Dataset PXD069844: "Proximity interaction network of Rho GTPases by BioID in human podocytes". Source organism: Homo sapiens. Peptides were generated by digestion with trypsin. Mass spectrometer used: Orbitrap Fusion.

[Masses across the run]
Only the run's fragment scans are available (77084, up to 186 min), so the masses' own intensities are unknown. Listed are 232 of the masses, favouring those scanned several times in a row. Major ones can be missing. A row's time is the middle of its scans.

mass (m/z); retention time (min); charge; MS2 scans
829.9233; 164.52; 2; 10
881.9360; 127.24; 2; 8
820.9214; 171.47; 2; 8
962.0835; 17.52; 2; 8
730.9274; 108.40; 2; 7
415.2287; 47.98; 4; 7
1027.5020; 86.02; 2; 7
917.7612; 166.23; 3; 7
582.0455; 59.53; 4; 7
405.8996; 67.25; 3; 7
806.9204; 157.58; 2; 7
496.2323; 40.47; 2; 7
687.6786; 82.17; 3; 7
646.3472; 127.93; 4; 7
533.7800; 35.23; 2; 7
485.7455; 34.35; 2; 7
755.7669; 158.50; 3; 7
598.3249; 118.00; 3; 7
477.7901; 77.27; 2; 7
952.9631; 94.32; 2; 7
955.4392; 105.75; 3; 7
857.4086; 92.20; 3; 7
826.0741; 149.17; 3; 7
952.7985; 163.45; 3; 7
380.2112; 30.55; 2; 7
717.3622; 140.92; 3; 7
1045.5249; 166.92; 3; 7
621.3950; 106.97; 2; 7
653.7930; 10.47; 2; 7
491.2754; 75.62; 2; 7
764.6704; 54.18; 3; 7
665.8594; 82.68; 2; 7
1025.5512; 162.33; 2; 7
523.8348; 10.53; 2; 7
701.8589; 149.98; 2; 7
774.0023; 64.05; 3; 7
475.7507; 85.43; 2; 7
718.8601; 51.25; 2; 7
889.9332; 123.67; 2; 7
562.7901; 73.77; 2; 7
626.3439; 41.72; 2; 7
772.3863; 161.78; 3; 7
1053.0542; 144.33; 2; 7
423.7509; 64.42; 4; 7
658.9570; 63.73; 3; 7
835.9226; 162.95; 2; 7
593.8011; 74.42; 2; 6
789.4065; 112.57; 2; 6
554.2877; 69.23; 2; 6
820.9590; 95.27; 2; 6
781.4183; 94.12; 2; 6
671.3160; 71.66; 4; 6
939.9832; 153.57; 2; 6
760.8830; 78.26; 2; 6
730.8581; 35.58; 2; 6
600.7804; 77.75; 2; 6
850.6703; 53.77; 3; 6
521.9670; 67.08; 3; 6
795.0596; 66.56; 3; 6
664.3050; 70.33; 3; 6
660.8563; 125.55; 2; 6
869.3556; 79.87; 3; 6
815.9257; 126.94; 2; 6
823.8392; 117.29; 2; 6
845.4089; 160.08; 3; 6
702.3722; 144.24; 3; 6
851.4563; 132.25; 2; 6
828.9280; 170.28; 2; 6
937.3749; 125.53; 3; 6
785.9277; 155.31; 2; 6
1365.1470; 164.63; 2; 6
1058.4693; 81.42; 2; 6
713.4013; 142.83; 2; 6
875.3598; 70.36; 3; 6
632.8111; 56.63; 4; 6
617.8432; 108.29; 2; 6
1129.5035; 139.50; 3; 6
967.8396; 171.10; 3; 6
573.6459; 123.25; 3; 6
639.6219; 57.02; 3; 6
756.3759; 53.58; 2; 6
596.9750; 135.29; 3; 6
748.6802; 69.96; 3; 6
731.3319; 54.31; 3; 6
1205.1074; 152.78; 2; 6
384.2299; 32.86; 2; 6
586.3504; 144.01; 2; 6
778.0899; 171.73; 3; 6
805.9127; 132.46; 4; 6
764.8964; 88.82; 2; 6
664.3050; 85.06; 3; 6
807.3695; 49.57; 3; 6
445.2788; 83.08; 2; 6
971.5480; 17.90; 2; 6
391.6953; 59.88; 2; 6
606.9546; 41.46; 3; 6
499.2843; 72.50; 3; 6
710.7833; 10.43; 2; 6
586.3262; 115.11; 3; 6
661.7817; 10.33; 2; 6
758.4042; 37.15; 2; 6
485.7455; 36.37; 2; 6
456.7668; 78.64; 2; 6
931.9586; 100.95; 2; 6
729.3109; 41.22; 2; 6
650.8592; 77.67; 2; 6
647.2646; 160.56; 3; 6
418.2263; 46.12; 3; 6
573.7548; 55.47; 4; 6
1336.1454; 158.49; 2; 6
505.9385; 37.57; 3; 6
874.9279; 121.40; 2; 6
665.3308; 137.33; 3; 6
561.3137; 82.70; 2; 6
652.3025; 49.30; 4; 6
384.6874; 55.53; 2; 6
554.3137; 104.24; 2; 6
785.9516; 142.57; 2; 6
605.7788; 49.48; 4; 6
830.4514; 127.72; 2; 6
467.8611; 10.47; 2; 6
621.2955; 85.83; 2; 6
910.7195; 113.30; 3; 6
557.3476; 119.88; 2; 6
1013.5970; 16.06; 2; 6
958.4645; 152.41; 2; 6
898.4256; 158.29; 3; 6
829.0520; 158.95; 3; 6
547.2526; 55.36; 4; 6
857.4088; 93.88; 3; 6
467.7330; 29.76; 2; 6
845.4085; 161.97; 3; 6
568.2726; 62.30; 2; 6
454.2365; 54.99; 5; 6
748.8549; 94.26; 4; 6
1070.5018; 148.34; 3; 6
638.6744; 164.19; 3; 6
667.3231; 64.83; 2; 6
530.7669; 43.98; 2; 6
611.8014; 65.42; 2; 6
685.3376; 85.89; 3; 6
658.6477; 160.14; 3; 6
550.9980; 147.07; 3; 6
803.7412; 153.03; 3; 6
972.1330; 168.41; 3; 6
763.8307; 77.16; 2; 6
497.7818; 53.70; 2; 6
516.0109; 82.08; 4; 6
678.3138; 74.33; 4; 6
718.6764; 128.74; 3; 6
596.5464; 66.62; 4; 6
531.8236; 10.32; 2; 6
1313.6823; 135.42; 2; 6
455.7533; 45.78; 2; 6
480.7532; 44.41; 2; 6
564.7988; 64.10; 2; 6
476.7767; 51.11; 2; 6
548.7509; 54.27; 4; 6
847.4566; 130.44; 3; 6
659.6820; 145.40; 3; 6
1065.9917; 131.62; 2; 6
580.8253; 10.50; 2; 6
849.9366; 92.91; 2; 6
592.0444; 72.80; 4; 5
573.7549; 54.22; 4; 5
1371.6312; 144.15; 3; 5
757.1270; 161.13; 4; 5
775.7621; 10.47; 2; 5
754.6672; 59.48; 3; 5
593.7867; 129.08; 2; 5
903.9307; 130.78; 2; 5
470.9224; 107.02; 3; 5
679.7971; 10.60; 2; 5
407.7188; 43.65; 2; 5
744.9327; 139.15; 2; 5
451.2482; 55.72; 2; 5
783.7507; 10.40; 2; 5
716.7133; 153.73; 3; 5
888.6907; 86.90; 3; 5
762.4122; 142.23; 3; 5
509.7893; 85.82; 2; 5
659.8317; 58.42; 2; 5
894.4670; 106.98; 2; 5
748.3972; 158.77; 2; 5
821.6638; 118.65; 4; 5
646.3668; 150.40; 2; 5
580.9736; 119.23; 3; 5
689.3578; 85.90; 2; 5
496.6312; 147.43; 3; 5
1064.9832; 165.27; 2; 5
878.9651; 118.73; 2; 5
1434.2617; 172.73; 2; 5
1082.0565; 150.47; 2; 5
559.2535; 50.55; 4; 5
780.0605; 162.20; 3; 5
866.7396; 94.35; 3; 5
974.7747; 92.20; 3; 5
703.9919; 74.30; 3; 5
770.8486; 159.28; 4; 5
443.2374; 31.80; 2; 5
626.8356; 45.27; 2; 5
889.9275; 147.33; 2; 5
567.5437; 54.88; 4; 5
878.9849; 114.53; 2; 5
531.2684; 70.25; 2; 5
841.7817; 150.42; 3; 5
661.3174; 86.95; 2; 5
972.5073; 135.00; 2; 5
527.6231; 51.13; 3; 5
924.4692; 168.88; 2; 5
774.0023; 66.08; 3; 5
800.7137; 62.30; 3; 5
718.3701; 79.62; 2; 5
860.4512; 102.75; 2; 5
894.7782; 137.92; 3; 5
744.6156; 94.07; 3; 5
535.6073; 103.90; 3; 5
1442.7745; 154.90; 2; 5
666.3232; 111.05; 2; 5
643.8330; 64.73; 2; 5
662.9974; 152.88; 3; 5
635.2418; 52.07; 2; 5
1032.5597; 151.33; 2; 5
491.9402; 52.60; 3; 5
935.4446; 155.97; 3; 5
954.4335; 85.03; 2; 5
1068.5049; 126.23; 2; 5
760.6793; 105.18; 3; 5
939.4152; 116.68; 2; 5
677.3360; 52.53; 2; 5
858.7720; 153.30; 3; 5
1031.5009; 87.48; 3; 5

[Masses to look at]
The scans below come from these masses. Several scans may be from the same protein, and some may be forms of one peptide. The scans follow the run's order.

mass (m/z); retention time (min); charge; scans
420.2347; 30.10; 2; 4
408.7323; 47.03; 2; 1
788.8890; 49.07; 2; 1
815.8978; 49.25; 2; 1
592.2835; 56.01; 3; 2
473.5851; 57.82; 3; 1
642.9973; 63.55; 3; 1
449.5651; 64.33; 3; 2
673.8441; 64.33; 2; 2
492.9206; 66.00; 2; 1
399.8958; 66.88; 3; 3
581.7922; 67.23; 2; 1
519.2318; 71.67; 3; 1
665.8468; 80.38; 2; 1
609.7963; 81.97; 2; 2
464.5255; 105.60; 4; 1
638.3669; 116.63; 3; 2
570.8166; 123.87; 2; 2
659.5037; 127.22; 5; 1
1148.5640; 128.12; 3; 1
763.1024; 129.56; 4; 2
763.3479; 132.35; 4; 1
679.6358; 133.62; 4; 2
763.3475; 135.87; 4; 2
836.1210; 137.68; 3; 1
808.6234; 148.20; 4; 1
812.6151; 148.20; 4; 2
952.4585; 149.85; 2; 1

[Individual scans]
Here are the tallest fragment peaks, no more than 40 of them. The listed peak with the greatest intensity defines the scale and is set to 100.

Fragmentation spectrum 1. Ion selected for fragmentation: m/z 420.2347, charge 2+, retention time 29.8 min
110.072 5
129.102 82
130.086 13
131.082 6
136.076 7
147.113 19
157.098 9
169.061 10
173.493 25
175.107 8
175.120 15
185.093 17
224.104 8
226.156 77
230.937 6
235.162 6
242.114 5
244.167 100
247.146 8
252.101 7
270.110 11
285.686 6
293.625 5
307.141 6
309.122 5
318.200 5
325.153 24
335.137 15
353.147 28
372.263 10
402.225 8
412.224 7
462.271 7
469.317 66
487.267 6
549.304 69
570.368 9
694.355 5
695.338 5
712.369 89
What each peak is: 147.11 [y1], 244.17 [y2], 226.16 [b2], 129.10 [y1-H2O], 130.09 [y1-NH3]
Suggested sequence: KPSDPAPK (50%)

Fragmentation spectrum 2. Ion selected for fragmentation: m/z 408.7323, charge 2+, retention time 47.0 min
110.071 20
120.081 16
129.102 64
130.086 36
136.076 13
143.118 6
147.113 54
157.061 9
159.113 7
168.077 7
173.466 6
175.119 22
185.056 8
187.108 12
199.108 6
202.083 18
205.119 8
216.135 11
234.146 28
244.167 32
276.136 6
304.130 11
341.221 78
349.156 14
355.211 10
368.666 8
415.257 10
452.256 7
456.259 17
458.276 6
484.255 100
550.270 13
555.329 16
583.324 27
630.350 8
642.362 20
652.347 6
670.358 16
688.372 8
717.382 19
What each peak is: 147.11 [y1], 234.15 [y2], 355.21 [b3], 484.26 [b4], 583.32 [b5], 670.36 [b6], 129.10 [y1-H2O], 130.09 [y1-NH3], 216.14 [y2-H2O], 652.35 [b6-H2O], 456.26 [a4], 555.33 [a5], 642.36 [a6]
Suggested sequence: [Formyl]-RGLEVSK (80%)

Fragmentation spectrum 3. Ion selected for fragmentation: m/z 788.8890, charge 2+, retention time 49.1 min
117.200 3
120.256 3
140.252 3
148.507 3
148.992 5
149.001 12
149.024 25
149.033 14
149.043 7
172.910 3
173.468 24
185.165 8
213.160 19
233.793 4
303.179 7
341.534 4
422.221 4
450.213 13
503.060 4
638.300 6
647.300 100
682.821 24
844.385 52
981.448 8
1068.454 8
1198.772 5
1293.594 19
What each peak is: 303.18 [y3], 844.39 [y8], 981.45 [y9], 1293.59 [y13], 647.30 [y13^2], 682.82 [y14^2], 213.16 [b2], 638.30 [y13-H2O^2], 185.17 [a2], 450.21 [internal PGASH]
Suggested sequence: VLAPGASHPGEEEGAR (90%)

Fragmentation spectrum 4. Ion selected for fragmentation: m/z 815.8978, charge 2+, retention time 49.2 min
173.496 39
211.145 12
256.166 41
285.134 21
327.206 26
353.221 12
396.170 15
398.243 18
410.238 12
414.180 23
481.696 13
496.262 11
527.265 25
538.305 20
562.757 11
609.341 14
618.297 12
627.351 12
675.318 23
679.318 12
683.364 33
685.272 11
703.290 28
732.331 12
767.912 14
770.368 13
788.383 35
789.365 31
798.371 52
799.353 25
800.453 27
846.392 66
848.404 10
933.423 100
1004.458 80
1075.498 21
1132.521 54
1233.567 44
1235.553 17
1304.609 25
What each peak is: 618.30 [y8], 675.32 [y9], 789.37 [y11], 846.39 [y12], 933.42 [y13], 1004.46 [y14], 1075.50 [y15], 1132.52 [y16], 1233.57 [y17], 1304.61 [y18], 256.17 [b3], 327.21 [b4], 398.24 [b5], 627.35 [b8], 679.32 [y19-H2O^2], 538.31 [b7-H2O], 609.34 [b8-H2O]
Suggested sequence: AALAATGAASGGGGGGGGAGSR (99%)

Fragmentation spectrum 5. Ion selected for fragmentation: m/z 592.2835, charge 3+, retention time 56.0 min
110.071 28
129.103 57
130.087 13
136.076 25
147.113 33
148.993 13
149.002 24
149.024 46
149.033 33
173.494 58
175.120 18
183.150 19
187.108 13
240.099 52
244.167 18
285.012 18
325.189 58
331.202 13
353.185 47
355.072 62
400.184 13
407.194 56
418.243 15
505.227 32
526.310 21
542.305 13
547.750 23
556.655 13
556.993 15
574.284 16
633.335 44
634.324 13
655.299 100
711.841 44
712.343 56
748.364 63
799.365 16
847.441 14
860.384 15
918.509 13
What each peak is: 147.11 [y1], 860.38 [y8], 547.75 [y10^2], 655.30 [y13^2], 711.84 [y14^2], 240.10 [b3], 353.19 [b4], 129.10 [y1-H2O], 130.09 [y1-NH3], 325.19 [a4], 110.07 [Imm-H], 712.34 [y14^2 iso1]
Suggested sequence: [Formyl]-GGPILGASPHHSSSGEEK (40%)

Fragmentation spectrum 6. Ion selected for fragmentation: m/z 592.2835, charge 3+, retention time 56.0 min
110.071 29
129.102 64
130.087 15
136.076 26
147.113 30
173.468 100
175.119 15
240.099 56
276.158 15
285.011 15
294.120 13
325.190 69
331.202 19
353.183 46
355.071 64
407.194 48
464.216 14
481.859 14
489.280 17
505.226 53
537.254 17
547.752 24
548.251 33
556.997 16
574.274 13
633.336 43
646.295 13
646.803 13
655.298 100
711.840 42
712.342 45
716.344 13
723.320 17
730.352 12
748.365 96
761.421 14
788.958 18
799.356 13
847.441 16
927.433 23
What each peak is: 147.11 [y1], 276.16 [y2], 723.32 [y7], 547.75 [y10^2], 655.30 [y13^2], 711.84 [y14^2], 240.10 [b3], 353.18 [b4], 129.10 [y1-H2O], 130.09 [y1-NH3], 646.30 [y13-H2O^2], 325.19 [a4], 110.07 [Imm-H], 712.34 [y14^2 iso1]
Suggested sequence: [Formyl]-GGPILGASPHHSSSGEEK (40%)

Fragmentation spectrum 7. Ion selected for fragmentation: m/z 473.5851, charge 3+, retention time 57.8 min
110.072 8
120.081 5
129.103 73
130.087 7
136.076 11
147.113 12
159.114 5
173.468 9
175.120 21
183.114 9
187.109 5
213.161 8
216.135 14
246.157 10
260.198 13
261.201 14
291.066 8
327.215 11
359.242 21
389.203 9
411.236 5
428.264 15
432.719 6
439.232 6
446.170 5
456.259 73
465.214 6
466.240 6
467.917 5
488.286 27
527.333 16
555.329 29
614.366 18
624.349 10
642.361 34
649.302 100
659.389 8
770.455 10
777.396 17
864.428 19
What each peak is: 175.12 [y1], 246.16 [y2], 359.24 [y3], 488.29 [y4], 649.30 [y5], 777.40 [y6], 389.20 [y6^2], 864.43 [y7], 432.72 [y7^2], 327.22 [b3], 456.26 [b4], 555.33 [b5], 642.36 [b6], 770.46 [b7], 466.24 [b8^2], 439.23 [b4-NH3], 624.35 [b6-H2O], 428.26 [a4], 527.33 [a5], 614.37 [a6], 467.92 [prec-NH3^3], 159.11 [internal VS-CO], 187.11 [internal VS], 216.14 [internal SK], 291.07 [internal C[Carboxymethyl]E]
Suggested sequence: RGLEVSKC[Carboxymethyl]EIAR (99%)

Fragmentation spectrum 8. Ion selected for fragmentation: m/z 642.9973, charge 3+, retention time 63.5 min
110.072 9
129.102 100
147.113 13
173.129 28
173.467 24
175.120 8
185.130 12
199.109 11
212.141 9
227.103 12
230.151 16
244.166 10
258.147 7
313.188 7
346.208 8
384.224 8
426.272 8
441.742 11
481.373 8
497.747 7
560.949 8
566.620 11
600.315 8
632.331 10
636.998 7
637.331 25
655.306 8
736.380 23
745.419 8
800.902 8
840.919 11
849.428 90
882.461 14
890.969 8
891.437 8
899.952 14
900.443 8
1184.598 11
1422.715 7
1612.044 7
What each peak is: 147.11 [y1], 632.33 [y5], 745.42 [y6], 441.74 [y7^2], 1184.60 [y10], 736.38 [y13^2], 800.90 [y14^2], 849.43 [y15^2], 566.62 [y15^3], 899.95 [y16^2], 230.15 [b2], 129.10 [y1-H2O], 258.15 [y2-H2O], 840.92 [y15-NH3^2], 891.44 [y16-NH3^2], 212.14 [b2-H2O], 900.44 [b9-NH3], 637.00 [prec-H2O^3], 637.33 [prec-NH3^3], 199.11 [internal TP], 227.10 [internal PE], 110.07 [Imm-H]
Suggested sequence: KTPESSLSSQHLNELEK (99%)

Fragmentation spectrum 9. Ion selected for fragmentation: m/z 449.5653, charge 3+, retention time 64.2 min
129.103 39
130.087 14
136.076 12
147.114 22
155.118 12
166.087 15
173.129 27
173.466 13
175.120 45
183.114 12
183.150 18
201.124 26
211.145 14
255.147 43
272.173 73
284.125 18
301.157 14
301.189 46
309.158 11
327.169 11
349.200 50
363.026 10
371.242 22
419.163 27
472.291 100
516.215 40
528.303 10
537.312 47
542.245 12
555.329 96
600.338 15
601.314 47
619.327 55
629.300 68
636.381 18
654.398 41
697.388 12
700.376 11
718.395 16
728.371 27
What each peak is: 175.12 [y1], 272.17 [y2], 371.24 [y3], 472.29 [y4], 619.33 [y5], 718.40 [y6], 419.16 [b3], 516.22 [b4], 629.30 [b5], 728.37 [b6], 255.15 [y2-NH3], 555.33 [y5-CH4SO], 601.31 [y5-H2O], 654.40 [y6-CH4SO], 700.38 [a6], 173.13 [internal TV-CO], 183.11 [internal TV-H2O], 183.15 [internal PI-CO], 201.12 [internal TV], 211.15 [internal PI]
Suggested sequence: KC[Carboxymethyl]EPIVM[Oxidation]TVPR (99%)

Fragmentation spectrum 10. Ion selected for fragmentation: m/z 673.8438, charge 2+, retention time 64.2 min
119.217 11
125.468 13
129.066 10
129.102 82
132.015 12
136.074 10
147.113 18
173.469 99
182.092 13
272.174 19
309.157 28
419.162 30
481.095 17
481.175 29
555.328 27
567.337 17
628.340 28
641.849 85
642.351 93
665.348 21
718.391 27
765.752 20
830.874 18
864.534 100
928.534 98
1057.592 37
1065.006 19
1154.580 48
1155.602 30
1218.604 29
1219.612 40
The same neutral mass as scan 9, in a different charge state and at about the same time. The peaks in common include scan 9's b3, y2 and y6.
What each peak is: 272.17 [y2], 718.39 [y6], 928.53 [y8], 1057.59 [y9], 1218.60 [y10], 419.16 [b3], 555.33 [y5-CH4SO], 864.53 [y8-CH4SO], 1154.58 [b10-H2O], 641.85 [prec-CH4SO^2], 665.35 [prec-NH3^2], 642.35 [prec-CH4SO^2 iso1], 1219.61 [y10 iso1]
Suggested sequence: KC[Carboxymethyl]EPIVM[Oxidation]TVPR (99%)

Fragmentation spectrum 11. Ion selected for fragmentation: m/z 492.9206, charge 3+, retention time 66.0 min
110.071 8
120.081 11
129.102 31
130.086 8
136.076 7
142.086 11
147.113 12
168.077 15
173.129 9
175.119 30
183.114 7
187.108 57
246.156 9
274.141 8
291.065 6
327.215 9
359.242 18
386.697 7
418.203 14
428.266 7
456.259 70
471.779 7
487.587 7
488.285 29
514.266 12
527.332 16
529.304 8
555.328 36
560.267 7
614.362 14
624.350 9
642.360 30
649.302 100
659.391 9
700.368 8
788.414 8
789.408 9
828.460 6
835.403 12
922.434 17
Relative to scan 7, the neutral mass is about 58.01 Da heavier. The peaks in common include scan 7's b4, b5, b6, y1, y2, y3, y4 and y5. Shifted by that mass, divided by the ion's charge: that scan's b7 to 828.46, y6 to 835.40, y6^2 to 418.20, y7 to 922.43.
What each peak is: 175.12 [y1], 246.16 [y2], 359.24 [y3], 488.29 [y4], 649.30 [y5], 835.40 [y6], 418.20 [y6^2], 922.43 [y7], 327.22 [b3], 456.26 [b4], 555.33 [b5], 642.36 [b6], 828.46 [b7], 624.35 [b6-H2O], 428.27 [a4], 527.33 [a5], 614.36 [a6], 187.11 [internal VS], 274.14 [internal SK[Carboxymethyl]], 291.07 [internal C[Carboxymethyl]E]
Suggested sequence: RGLEVSK[Carboxymethyl]C[Carboxymethyl]EIAR (75%)

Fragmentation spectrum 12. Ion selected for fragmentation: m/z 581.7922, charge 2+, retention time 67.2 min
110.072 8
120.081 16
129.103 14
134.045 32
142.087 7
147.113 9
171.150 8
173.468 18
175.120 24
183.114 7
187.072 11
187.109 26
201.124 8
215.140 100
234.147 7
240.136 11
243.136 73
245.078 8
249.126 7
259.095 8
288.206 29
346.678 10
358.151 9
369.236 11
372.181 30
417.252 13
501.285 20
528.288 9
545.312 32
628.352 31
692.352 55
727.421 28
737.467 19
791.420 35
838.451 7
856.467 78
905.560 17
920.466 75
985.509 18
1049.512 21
What each peak is: 175.12 [y1], 288.21 [y2], 417.25 [y3], 545.31 [y4], 692.35 [y5], 346.68 [y5^2], 791.42 [y6], 920.47 [y7], 1049.51 [y8], 243.14 [b2], 372.18 [b3], 528.29 [y4-NH3], 628.35 [y5-CH4SO], 727.42 [y6-CH4SO], 856.47 [y7-CH4SO], 985.51 [y8-CH4SO], 215.14 [a2], 259.10 [internal EE]
Suggested sequence: LEEVM[Oxidation]QELR (99%)

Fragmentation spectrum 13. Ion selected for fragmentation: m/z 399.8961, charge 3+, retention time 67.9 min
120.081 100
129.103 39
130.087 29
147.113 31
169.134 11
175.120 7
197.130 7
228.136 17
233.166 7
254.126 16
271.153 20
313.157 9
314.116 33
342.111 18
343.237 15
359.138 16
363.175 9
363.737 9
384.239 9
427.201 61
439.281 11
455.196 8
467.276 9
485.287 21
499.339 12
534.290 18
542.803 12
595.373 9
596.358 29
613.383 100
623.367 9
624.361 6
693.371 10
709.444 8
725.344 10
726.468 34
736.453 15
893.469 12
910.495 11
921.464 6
What each peak is: 147.11 [y1], 343.24 [y3], 499.34 [y4], 613.38 [y5], 726.47 [y6], 363.74 [y6^2], 542.80 [y9^2], 129.10 [y1-H2O], 130.09 [y1-NH3], 596.36 [y5-NH3], 709.44 [y6-NH3], 534.29 [y9-NH3^2], 455.20 [b4-NH3], 169.13 [internal PV-CO], 197.13 [internal PV], 228.14 [internal IN], 271.15 [internal NR], 359.14 [internal D[Dehydrated]NF], 384.24 [internal INR], 467.28 [internal NRPV], 120.08 [Imm-F]
Suggested sequence: LD[Dehydrated]NFINRPVK (45%)

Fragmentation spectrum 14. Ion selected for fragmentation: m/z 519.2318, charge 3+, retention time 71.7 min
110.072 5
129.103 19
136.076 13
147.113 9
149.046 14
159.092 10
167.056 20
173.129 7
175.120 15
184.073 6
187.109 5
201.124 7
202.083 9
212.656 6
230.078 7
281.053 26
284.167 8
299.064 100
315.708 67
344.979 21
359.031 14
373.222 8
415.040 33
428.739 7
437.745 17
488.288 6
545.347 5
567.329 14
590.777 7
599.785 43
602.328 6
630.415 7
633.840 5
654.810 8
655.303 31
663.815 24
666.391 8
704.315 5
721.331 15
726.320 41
What each peak is: 175.12 [y1], 630.42 [y5], 315.71 [y5^2], 373.22 [y6^2], 437.75 [y7^2], 599.79 [y9^2], 663.82 [y10^2], 721.33 [y11^2], 230.08 [b2], 428.74 [y7-H2O^2], 590.78 [y9-H2O^2], 654.81 [y10-H2O^2], 655.30 [y10-NH3^2], 202.08 [a2], 187.11 [internal VS], 136.08 [Imm-Y]
Suggested sequence: NDQC[Carboxymethyl]YEDIRVSR (99%)

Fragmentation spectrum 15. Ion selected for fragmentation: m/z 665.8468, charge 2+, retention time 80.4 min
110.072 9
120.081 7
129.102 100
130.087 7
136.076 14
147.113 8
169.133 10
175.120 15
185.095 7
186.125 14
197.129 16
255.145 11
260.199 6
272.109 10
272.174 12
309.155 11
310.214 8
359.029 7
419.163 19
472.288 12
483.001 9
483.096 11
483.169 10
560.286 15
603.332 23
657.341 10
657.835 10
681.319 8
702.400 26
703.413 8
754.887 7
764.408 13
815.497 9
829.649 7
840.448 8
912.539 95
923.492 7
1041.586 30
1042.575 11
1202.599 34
Compared with scan 10, the neutral mass is about 15.99 Da lighter. Recurring here: that scan's b3 and y2. Shifted by that mass: scan 10's y6 to 702.40, y8 to 912.54, y9 to 1041.59, y10 to 1202.60.
What each peak is: 175.12 [y1], 272.17 [y2], 472.29 [y4], 603.33 [y5], 702.40 [y6], 912.54 [y8], 1041.59 [y9], 1202.60 [y10], 419.16 [b3], 255.15 [y2-NH3], 272.11 [b2-H2O], 657.34 [prec-NH3^2], 169.13 [internal VP-CO], 197.13 [internal VP], 310.21 [internal PIV]
Suggested sequence: KC[Carboxymethyl]EPIVMTVPR (99%)

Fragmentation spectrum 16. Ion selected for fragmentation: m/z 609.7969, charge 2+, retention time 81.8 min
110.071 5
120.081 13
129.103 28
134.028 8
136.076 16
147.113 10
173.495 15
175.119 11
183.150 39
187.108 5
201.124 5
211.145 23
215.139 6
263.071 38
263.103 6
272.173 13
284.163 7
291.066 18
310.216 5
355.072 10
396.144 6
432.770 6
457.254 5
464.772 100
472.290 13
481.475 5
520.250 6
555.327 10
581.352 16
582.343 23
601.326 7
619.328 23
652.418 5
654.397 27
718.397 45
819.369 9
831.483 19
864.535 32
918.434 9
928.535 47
Against scan 10, this peptide measures about 128.09 Da lighter. The peaks in common include that scan's y2, y6 and y8. Moved by the same mass: scan 10's b3 to 291.07 (b2 here).
What each peak is: 175.12 [y1], 272.17 [y2], 472.29 [y4], 619.33 [y5], 718.40 [y6], 831.48 [y7], 928.54 [y8], 464.77 [y8^2], 291.07 [b2], 555.33 [y5-CH4SO], 654.40 [y6-CH4SO], 864.54 [y8-CH4SO], 432.77 [y8-CH4SO^2], 134.03 [a1], 263.07 [a2], 183.15 [internal PI-CO], 201.12 [internal TV], 211.15 [internal PI], 310.22 [internal PIV], 457.25 [internal PIVM[Oxidation]]
Suggested sequence: C[Carboxymethyl]EPIVM[Oxidation]TVPR (99%)

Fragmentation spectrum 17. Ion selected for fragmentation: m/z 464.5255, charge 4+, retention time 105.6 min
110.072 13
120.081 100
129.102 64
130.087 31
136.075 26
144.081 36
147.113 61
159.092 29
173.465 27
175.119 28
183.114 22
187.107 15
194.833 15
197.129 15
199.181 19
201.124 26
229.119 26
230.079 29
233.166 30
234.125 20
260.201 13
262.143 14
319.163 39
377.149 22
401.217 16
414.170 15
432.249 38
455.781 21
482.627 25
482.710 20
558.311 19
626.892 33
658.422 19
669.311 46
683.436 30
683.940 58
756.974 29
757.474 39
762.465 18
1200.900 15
What each peak is: 147.11 [y1], 262.14 [y2], 319.16 [y3], 432.25 [y4], 658.42 [y6], 626.89 [y11^2], 683.44 [y12^2], 756.97 [y13^2], 229.12 [b2], 129.10 [y1-H2O], 130.09 [y1-NH3], 201.12 [a2], 377.15 [internal DNF], 120.08 [Imm-F], 757.47 [y13^2 iso1]
Suggested sequence: LDNFINRPVKLIIGDK (99%)

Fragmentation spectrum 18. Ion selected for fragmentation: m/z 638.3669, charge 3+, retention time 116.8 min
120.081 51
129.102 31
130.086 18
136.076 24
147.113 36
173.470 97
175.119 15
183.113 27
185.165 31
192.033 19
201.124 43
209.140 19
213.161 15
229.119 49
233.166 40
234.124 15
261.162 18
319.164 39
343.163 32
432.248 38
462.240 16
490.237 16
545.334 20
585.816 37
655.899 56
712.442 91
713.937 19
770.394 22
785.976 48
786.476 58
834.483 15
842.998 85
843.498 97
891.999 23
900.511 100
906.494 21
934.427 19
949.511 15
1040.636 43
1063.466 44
Compared with scan 17, the neutral mass is about 58.01 Da heavier. Shared peaks include scan 17's b2, y1, y3 and y4. Shifted by that mass, divided by the ion's charge: scan 17's y11^2 to 655.90, y12^2 to 712.44, y13^2 to 785.98.
What each peak is: 147.11 [y1], 319.16 [y3], 432.25 [y4], 545.33 [y5], 1040.64 [y9], 655.90 [y11^2], 712.44 [y12^2], 785.98 [y13^2], 843.00 [y14^2], 900.51 [y15^2], 229.12 [b2], 343.16 [b3], 490.24 [b4], 129.10 [y1-H2O], 130.09 [y1-NH3], 834.48 [y14-NH3^2], 892.00 [y15-NH3^2], 201.12 [a2], 462.24 [a4], 233.17 [internal FI-CO], 261.16 [internal FI], 120.08 [Imm-F], 786.48 [y13^2 iso1], 843.50 [y14^2 iso1]
Suggested sequence: LDNFINRPVK[Carboxymethyl]LIIGDK (70%)

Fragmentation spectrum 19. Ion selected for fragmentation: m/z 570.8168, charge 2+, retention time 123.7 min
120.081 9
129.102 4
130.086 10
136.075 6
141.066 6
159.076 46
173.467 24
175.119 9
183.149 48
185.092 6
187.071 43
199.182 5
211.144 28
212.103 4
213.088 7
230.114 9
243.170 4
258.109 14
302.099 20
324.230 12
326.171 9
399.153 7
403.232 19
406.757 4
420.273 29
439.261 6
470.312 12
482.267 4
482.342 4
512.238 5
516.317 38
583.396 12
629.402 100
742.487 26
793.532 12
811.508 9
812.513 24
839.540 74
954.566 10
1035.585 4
What each peak is: 175.12 [y1], 403.23 [y3], 516.32 [y4], 629.40 [y5], 742.49 [y6], 839.54 [y7], 420.27 [y7^2], 954.57 [y8], 187.07 [b2], 302.10 [b3], 399.15 [b4], 512.24 [b5], 159.08 [a2], 183.15 [internal PI-CO], 185.09 [internal DP-CO], 211.14 [internal PI], 213.09 [internal DP], 324.23 [internal PIL], 326.17 [internal DPI], 439.26 [internal DPIL]
Suggested sequence: DADPILIS[Formyl]LR (90%)

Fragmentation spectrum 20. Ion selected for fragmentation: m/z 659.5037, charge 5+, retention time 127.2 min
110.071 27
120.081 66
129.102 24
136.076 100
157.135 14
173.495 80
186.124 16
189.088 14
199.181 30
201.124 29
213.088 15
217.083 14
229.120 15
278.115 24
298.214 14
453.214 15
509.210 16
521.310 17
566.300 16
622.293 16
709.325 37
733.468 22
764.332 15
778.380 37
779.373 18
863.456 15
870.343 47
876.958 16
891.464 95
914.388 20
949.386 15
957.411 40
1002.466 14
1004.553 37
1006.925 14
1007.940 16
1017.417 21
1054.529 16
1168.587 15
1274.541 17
What each peak is: 622.29 [y5], 709.33 [y6], 870.34 [y7], 1017.42 [y8], 509.21 [y8^2], 1274.54 [y11], 957.41 [y16^2], 1006.93 [y17^2], 229.12 [b2], 566.30 [b5], 778.38 [b7], 891.46 [b8], 1004.55 [b9], 129.10 [y1-H2O], 201.12 [a2], 213.09 [internal PD], 278.12 [internal YN], 453.21 [internal DSLH], 110.07 [Imm-H], 120.08 [Imm-F], 136.08 [Imm-Y]
Suggested sequence: LDSLHPDLIYNVSWNHN[Deamidated]GSLFC[Carboxymethyl]SAC[Carboxymethyl]KDK (75%) or LDSLHPDLIYNVSWN[Deamidated]HNGSLFC[Carboxymethyl]SAC[Carboxymethyl]KDK (10%)

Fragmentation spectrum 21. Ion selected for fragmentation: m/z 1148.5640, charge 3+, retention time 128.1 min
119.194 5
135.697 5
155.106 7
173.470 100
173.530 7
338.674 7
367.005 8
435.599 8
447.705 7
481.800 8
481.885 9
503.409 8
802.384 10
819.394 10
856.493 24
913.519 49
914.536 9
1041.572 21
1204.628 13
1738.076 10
What each peak is: 856.49 [y8], 913.52 [y9], 1041.57 [y10], 1204.63 [y11], 819.39 [b8]
Suggested sequence: SSLTQSNTSLGSDSTLSSASGSLAYQGPGAELLTR (60%)

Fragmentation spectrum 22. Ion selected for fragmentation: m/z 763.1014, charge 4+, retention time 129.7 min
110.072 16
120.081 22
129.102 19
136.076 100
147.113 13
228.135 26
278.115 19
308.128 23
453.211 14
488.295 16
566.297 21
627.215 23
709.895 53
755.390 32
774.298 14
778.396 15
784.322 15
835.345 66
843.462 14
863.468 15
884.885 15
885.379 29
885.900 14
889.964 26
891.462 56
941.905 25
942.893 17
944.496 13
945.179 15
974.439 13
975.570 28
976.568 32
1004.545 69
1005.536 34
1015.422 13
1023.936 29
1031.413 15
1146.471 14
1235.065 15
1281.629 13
What each peak is: 147.11 [y1], 308.13 [y2], 627.22 [y5], 1031.41 [y9], 835.35 [y14^2], 884.89 [y15^2], 941.91 [y16^2], 566.30 [b5], 891.46 [b8], 1004.55 [b9], 129.10 [y1-H2O], 863.47 [a8], 278.12 [internal YN], 453.21 [internal DSLH], 110.07 [Imm-H], 120.08 [Imm-F], 136.08 [Imm-Y], 885.38 [y15^2 iso1]
Suggested sequence: LDSLHPDLIYNVSWNHNGSLFC[Carboxymethyl]SAC[Carboxymethyl]K (90%)

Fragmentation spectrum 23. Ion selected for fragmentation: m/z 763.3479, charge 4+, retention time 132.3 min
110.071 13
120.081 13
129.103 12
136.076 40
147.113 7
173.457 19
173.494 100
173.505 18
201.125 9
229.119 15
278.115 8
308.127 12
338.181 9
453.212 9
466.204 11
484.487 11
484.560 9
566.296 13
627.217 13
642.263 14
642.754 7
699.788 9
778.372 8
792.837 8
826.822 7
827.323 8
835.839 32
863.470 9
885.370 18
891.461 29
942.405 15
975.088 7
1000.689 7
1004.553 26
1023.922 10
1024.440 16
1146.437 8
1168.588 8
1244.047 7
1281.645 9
Against scan 22, this peptide measures about 0.99 Da heavier. Shared peaks include scan 22's b5, b8, b9, y1, y2 and y5. Moved by the same mass, divided by the ion's charge: that scan's y14^2 to 835.84, y15^2 to 885.37, y16^2 to 942.41.
What each peak is: 147.11 [y1], 308.13 [y2], 466.20 [y4], 627.22 [y5], 1146.44 [y10], 642.26 [y11^2], 835.84 [y14^2], 885.37 [y15^2], 942.41 [y16^2], 1023.92 [y17^2], 229.12 [b2], 566.30 [b5], 778.37 [b7], 891.46 [b8], 1004.55 [b9], 1281.65 [b11], 129.10 [y1-H2O], 826.82 [y14-H2O^2], 827.32 [y14-NH3^2], 201.13 [a2], 863.47 [a8], 278.12 [internal YN], 338.18 [internal SLH], 453.21 [internal DSLH], 110.07 [Imm-H], 120.08 [Imm-F], 136.08 [Imm-Y]
Suggested sequence: LDSLHPDLIYNVSWNHN[Deamidated]GSLFC[Carboxymethyl]SAC[Carboxymethyl]K (90%)

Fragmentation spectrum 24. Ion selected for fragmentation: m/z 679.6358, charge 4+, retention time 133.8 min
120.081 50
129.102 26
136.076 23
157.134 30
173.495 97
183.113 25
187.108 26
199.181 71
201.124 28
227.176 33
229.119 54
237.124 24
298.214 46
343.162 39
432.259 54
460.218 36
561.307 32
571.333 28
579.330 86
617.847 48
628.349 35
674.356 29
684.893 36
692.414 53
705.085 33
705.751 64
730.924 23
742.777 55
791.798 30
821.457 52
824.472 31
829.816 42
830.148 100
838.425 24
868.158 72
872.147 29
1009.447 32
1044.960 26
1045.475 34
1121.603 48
What each peak is: 432.26 [y4], 579.33 [y5], 692.41 [y6], 821.46 [y7], 1121.60 [y10], 561.31 [y10^2], 617.85 [y11^2], 730.92 [y13^2], 705.09 [y18^3], 742.78 [y19^3], 791.80 [y20^3], 829.82 [y21^3], 868.16 [y22^3], 229.12 [b2], 343.16 [b3], 628.35 [b10^2], 684.89 [b11^2], 201.12 [a2], 199.18 [internal LI-CO], 227.18 [internal LI], 120.08 [Imm-F], 830.15 [y21^3 iso1]
Suggested sequence: LDNFINRPVK[Carboxymethyl]LIIGDKEIFGISR (65%)

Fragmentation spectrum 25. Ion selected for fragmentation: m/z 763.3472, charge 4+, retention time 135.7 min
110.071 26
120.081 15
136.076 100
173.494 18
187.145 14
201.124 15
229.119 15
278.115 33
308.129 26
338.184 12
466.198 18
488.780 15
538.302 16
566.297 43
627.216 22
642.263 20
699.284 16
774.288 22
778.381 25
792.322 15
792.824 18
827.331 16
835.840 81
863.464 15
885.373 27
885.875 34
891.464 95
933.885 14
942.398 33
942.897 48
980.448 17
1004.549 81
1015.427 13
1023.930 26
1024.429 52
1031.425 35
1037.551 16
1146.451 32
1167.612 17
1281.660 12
Same precursor as scan 23, but 3 min later. Shared peaks include scan 23's y4, y5, y10, y11^2, y14^2, y15^2, y16^2 and y17^2.
What each peak is: 308.13 [y2], 466.20 [y4], 627.22 [y5], 774.29 [y6], 1031.43 [y9], 1146.45 [y10], 642.26 [y11^2], 699.28 [y12^2], 792.32 [y13^2], 835.84 [y14^2], 885.37 [y15^2], 942.40 [y16^2], 1023.93 [y17^2], 229.12 [b2], 566.30 [b5], 778.38 [b7], 891.46 [b8], 1004.55 [b9], 1167.61 [b10], 1281.66 [b11], 827.33 [y14-NH3^2], 933.89 [y16-NH3^2], 201.12 [a2], 538.30 [a5], 863.46 [a8], 278.12 [internal YN], 338.18 [internal SLH], 110.07 [Imm-H], 120.08 [Imm-F], 136.08 [Imm-Y], 792.82 [y13^2 iso1], 885.88 [y15^2 iso1], 942.90 [y16^2 iso1], 1024.43 [y17^2 iso1]
Suggested sequence: LDSLHPDLIYNVSWNHN[Deamidated]GSLFC[Carboxymethyl]SAC[Carboxymethyl]K (99%)

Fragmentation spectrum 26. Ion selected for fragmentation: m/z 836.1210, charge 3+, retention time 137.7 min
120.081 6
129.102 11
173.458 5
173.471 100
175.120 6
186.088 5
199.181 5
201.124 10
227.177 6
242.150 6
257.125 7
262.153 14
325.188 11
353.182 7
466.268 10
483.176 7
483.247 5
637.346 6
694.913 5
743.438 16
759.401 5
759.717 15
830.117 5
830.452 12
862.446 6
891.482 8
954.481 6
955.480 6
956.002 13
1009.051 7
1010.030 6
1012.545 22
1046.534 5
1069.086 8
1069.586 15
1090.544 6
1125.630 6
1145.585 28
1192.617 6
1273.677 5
What each peak is: 175.12 [y1], 862.45 [y8], 1145.59 [y10], 1273.68 [y11], 637.35 [y11^2], 891.48 [y16^2], 956.00 [y17^2], 1012.55 [y18^2], 1069.09 [y19^2], 1125.63 [y20^2], 186.09 [b2], 257.13 [b3], 1010.03 [b19^2], 353.18 [b4-NH3], 466.27 [b5-NH3], 830.12 [prec-H2O^3], 830.45 [prec-NH3^3], 242.15 [internal GAL], 1069.59 [y19^2 iso1]
Suggested sequence: QGALLLEQD[Dehydrated]GIIKPWMGGEISLR (80%)

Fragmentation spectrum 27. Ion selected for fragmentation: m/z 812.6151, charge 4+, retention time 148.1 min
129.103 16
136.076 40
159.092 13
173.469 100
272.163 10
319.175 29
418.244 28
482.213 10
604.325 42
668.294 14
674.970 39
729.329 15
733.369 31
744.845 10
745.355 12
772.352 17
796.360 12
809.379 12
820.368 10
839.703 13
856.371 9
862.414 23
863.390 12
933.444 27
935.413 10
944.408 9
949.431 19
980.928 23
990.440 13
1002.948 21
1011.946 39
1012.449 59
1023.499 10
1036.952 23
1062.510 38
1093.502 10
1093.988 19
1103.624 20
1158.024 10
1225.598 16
What each peak is: 319.18 [y3], 418.24 [y4], 604.33 [y5], 733.37 [y6], 862.41 [y7], 933.44 [y8], 1011.95 [y19^2], 949.43 [b8], 1062.51 [b9], 1225.60 [b10], 1036.95 [b19^2], 1093.50 [b20^2], 1158.02 [b21^2], 1002.95 [y19-H2O^2], 796.36 [b14-H2O^2], 136.08 [Imm-Y], 159.09 [Imm-W], 1012.45 [y19^2 iso1]
Suggested sequence: KSDLFQDDLYPDTAGPEAALEAEEWVSGR with a calcium ion in place of two protons (+37.947 Da); the site is not settled (40%)

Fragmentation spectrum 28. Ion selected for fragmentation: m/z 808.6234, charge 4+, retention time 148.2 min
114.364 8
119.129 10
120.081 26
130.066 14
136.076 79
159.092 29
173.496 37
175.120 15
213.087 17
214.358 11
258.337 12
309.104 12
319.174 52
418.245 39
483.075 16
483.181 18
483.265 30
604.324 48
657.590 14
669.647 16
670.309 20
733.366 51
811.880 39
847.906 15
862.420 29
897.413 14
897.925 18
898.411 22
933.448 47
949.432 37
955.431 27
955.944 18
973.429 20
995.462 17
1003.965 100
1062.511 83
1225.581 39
What each peak is: 175.12 [y1], 319.17 [y3], 418.25 [y4], 604.32 [y5], 733.37 [y6], 933.45 [y8], 811.88 [y15^2], 897.93 [y17^2], 955.43 [y18^2], 1003.97 [y19^2], 949.43 [b8], 1062.51 [b9], 1225.58 [b10], 213.09 [internal PD], 120.08 [Imm-F], 136.08 [Imm-Y], 159.09 [Imm-W]
Suggested sequence: KSDLFQDDLYPDTAGPEAALEAEEWVSGR, carrying a sodium ion in place of a proton (+21.982 Da) at an undetermined site (90%)

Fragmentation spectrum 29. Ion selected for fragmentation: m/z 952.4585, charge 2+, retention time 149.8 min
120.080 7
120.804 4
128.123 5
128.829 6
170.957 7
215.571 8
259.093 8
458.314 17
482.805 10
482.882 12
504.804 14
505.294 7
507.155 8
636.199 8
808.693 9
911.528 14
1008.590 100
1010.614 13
What each peak is: 458.31 [y4], 911.53 [y9], 1008.59 [y10], 504.80 [y10^2], 259.09 [b2], 636.20 [b5-H2O], 120.08 [Imm-F]
Suggested sequence: EEC[Carboxymethyl]SFELPPGALDGLLR (90%)

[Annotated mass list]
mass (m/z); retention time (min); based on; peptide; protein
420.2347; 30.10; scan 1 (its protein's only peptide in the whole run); KPSDPAPK (only a guess); BHLHE40, if the peptide is right (rests on one peptide)
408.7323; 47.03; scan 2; [Formyl]-RGLEVSK (uncertain); CORO1B, if the peptide is right
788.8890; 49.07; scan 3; VLAPGASHPGEEEGAR; RAB11FIP5
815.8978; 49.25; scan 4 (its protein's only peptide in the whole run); AALAATGAASGGGGGGGGAGSR; CCDC85C (rests on one peptide)
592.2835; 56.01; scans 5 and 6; [Formyl]-GGPILGASPHHSSSGEEK (only a guess); RAB11FIP5, if the peptide is right
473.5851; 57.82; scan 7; RGLEVSKC[Carboxymethyl]EIAR; CORO1B
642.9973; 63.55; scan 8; KTPESSLSSQHLNELEK; ARHGAP31
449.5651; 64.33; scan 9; KC[Carboxymethyl]EPIVM[Oxidation]TVPR; CORO1B
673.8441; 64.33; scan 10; KC[Carboxymethyl]EPIVM[Oxidation]TVPR; CORO1B
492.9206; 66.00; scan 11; RGLEVSK[Carboxymethyl]C[Carboxymethyl]EIAR (uncertain); CORO1B, if the peptide is right
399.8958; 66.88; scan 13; LD[Dehydrated]NFINRPVK (only a guess); birA of Escherichia coli, a contaminant, if the peptide is right
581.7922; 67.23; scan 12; LEEVM[Oxidation]QELR; CORO1B
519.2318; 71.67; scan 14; NDQC[Carboxymethyl]YEDIRVSR; CORO1B
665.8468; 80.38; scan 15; KC[Carboxymethyl]EPIVMTVPR; CORO1B
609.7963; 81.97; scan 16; C[Carboxymethyl]EPIVM[Oxidation]TVPR; CORO1B
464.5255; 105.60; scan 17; LDNFINRPVKLIIGDK; birA of Escherichia coli, a contaminant
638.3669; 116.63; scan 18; LDNFINRPVK[Carboxymethyl]LIIGDK (uncertain); birA of Escherichia coli, a contaminant, if the peptide is right
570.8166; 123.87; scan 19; DADPILIS[Formyl]LR; CORO1B
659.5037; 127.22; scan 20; LDSLHPDLIYNVSWNHN[Deamidated]GSLFC[Carboxymethyl]SAC[Carboxymethyl]KDK (uncertain); CORO1B
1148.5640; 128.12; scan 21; SSLTQSNTSLGSDSTLSSASGSLAYQGPGAELLTR (uncertain); RAB11FIP5, if the peptide is right
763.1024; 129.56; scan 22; LDSLHPDLIYNVSWNHNGSLFC[Carboxymethyl]SAC[Carboxymethyl]K; CORO1B
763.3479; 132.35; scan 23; LDSLHPDLIYNVSWNHN[Deamidated]GSLFC[Carboxymethyl]SAC[Carboxymethyl]K; CORO1B
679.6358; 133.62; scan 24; LDNFINRPVK[Carboxymethyl]LIIGDKEIFGISR (uncertain); birA of Escherichia coli, a contaminant, if the peptide is right
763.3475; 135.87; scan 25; LDSLHPDLIYNVSWNHN[Deamidated]GSLFC[Carboxymethyl]SAC[Carboxymethyl]K; CORO1B
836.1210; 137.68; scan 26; QGALLLEQD[Dehydrated]GIIKPWMGGEISLR (uncertain); birA of Escherichia coli, a contaminant, if the peptide is right
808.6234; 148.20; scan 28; KSDLFQDDLYPDTAGPEAALEAEEWVSGR, carrying a sodium ion in place of a proton (+21.982 Da) at an undetermined site; CORO1B
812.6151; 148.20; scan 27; KSDLFQDDLYPDTAGPEAALEAEEWVSGR plus a calcium ion in place of two protons (+37.947 Da), site not determined (only a guess); CORO1B, if the peptide is right
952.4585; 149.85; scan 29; EEC[Carboxymethyl]SFELPPGALDGLLR; RAB11FIP5

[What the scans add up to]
- Scans 3 and 29: 2 peptides of Rab11 family-interacting protein 5 (RAB11FIP5, Q9BXF6). These scans cover residues 71-87 and 412-427 of its 653 residues. Scans 5, 6 and 21 may belong here too.
- Scans 7, 9, 10, 12, 14, 15, 16, 19, 20, 22, 23, 25 and 28: 9 peptides of Coronin-1B (CORO1B, Q9BR76). These scans cover residues 22-33, 171-198, 325-336, 344-393 and 453-461 of its 489 residues. Scans 2, 11 and 27 may belong here too.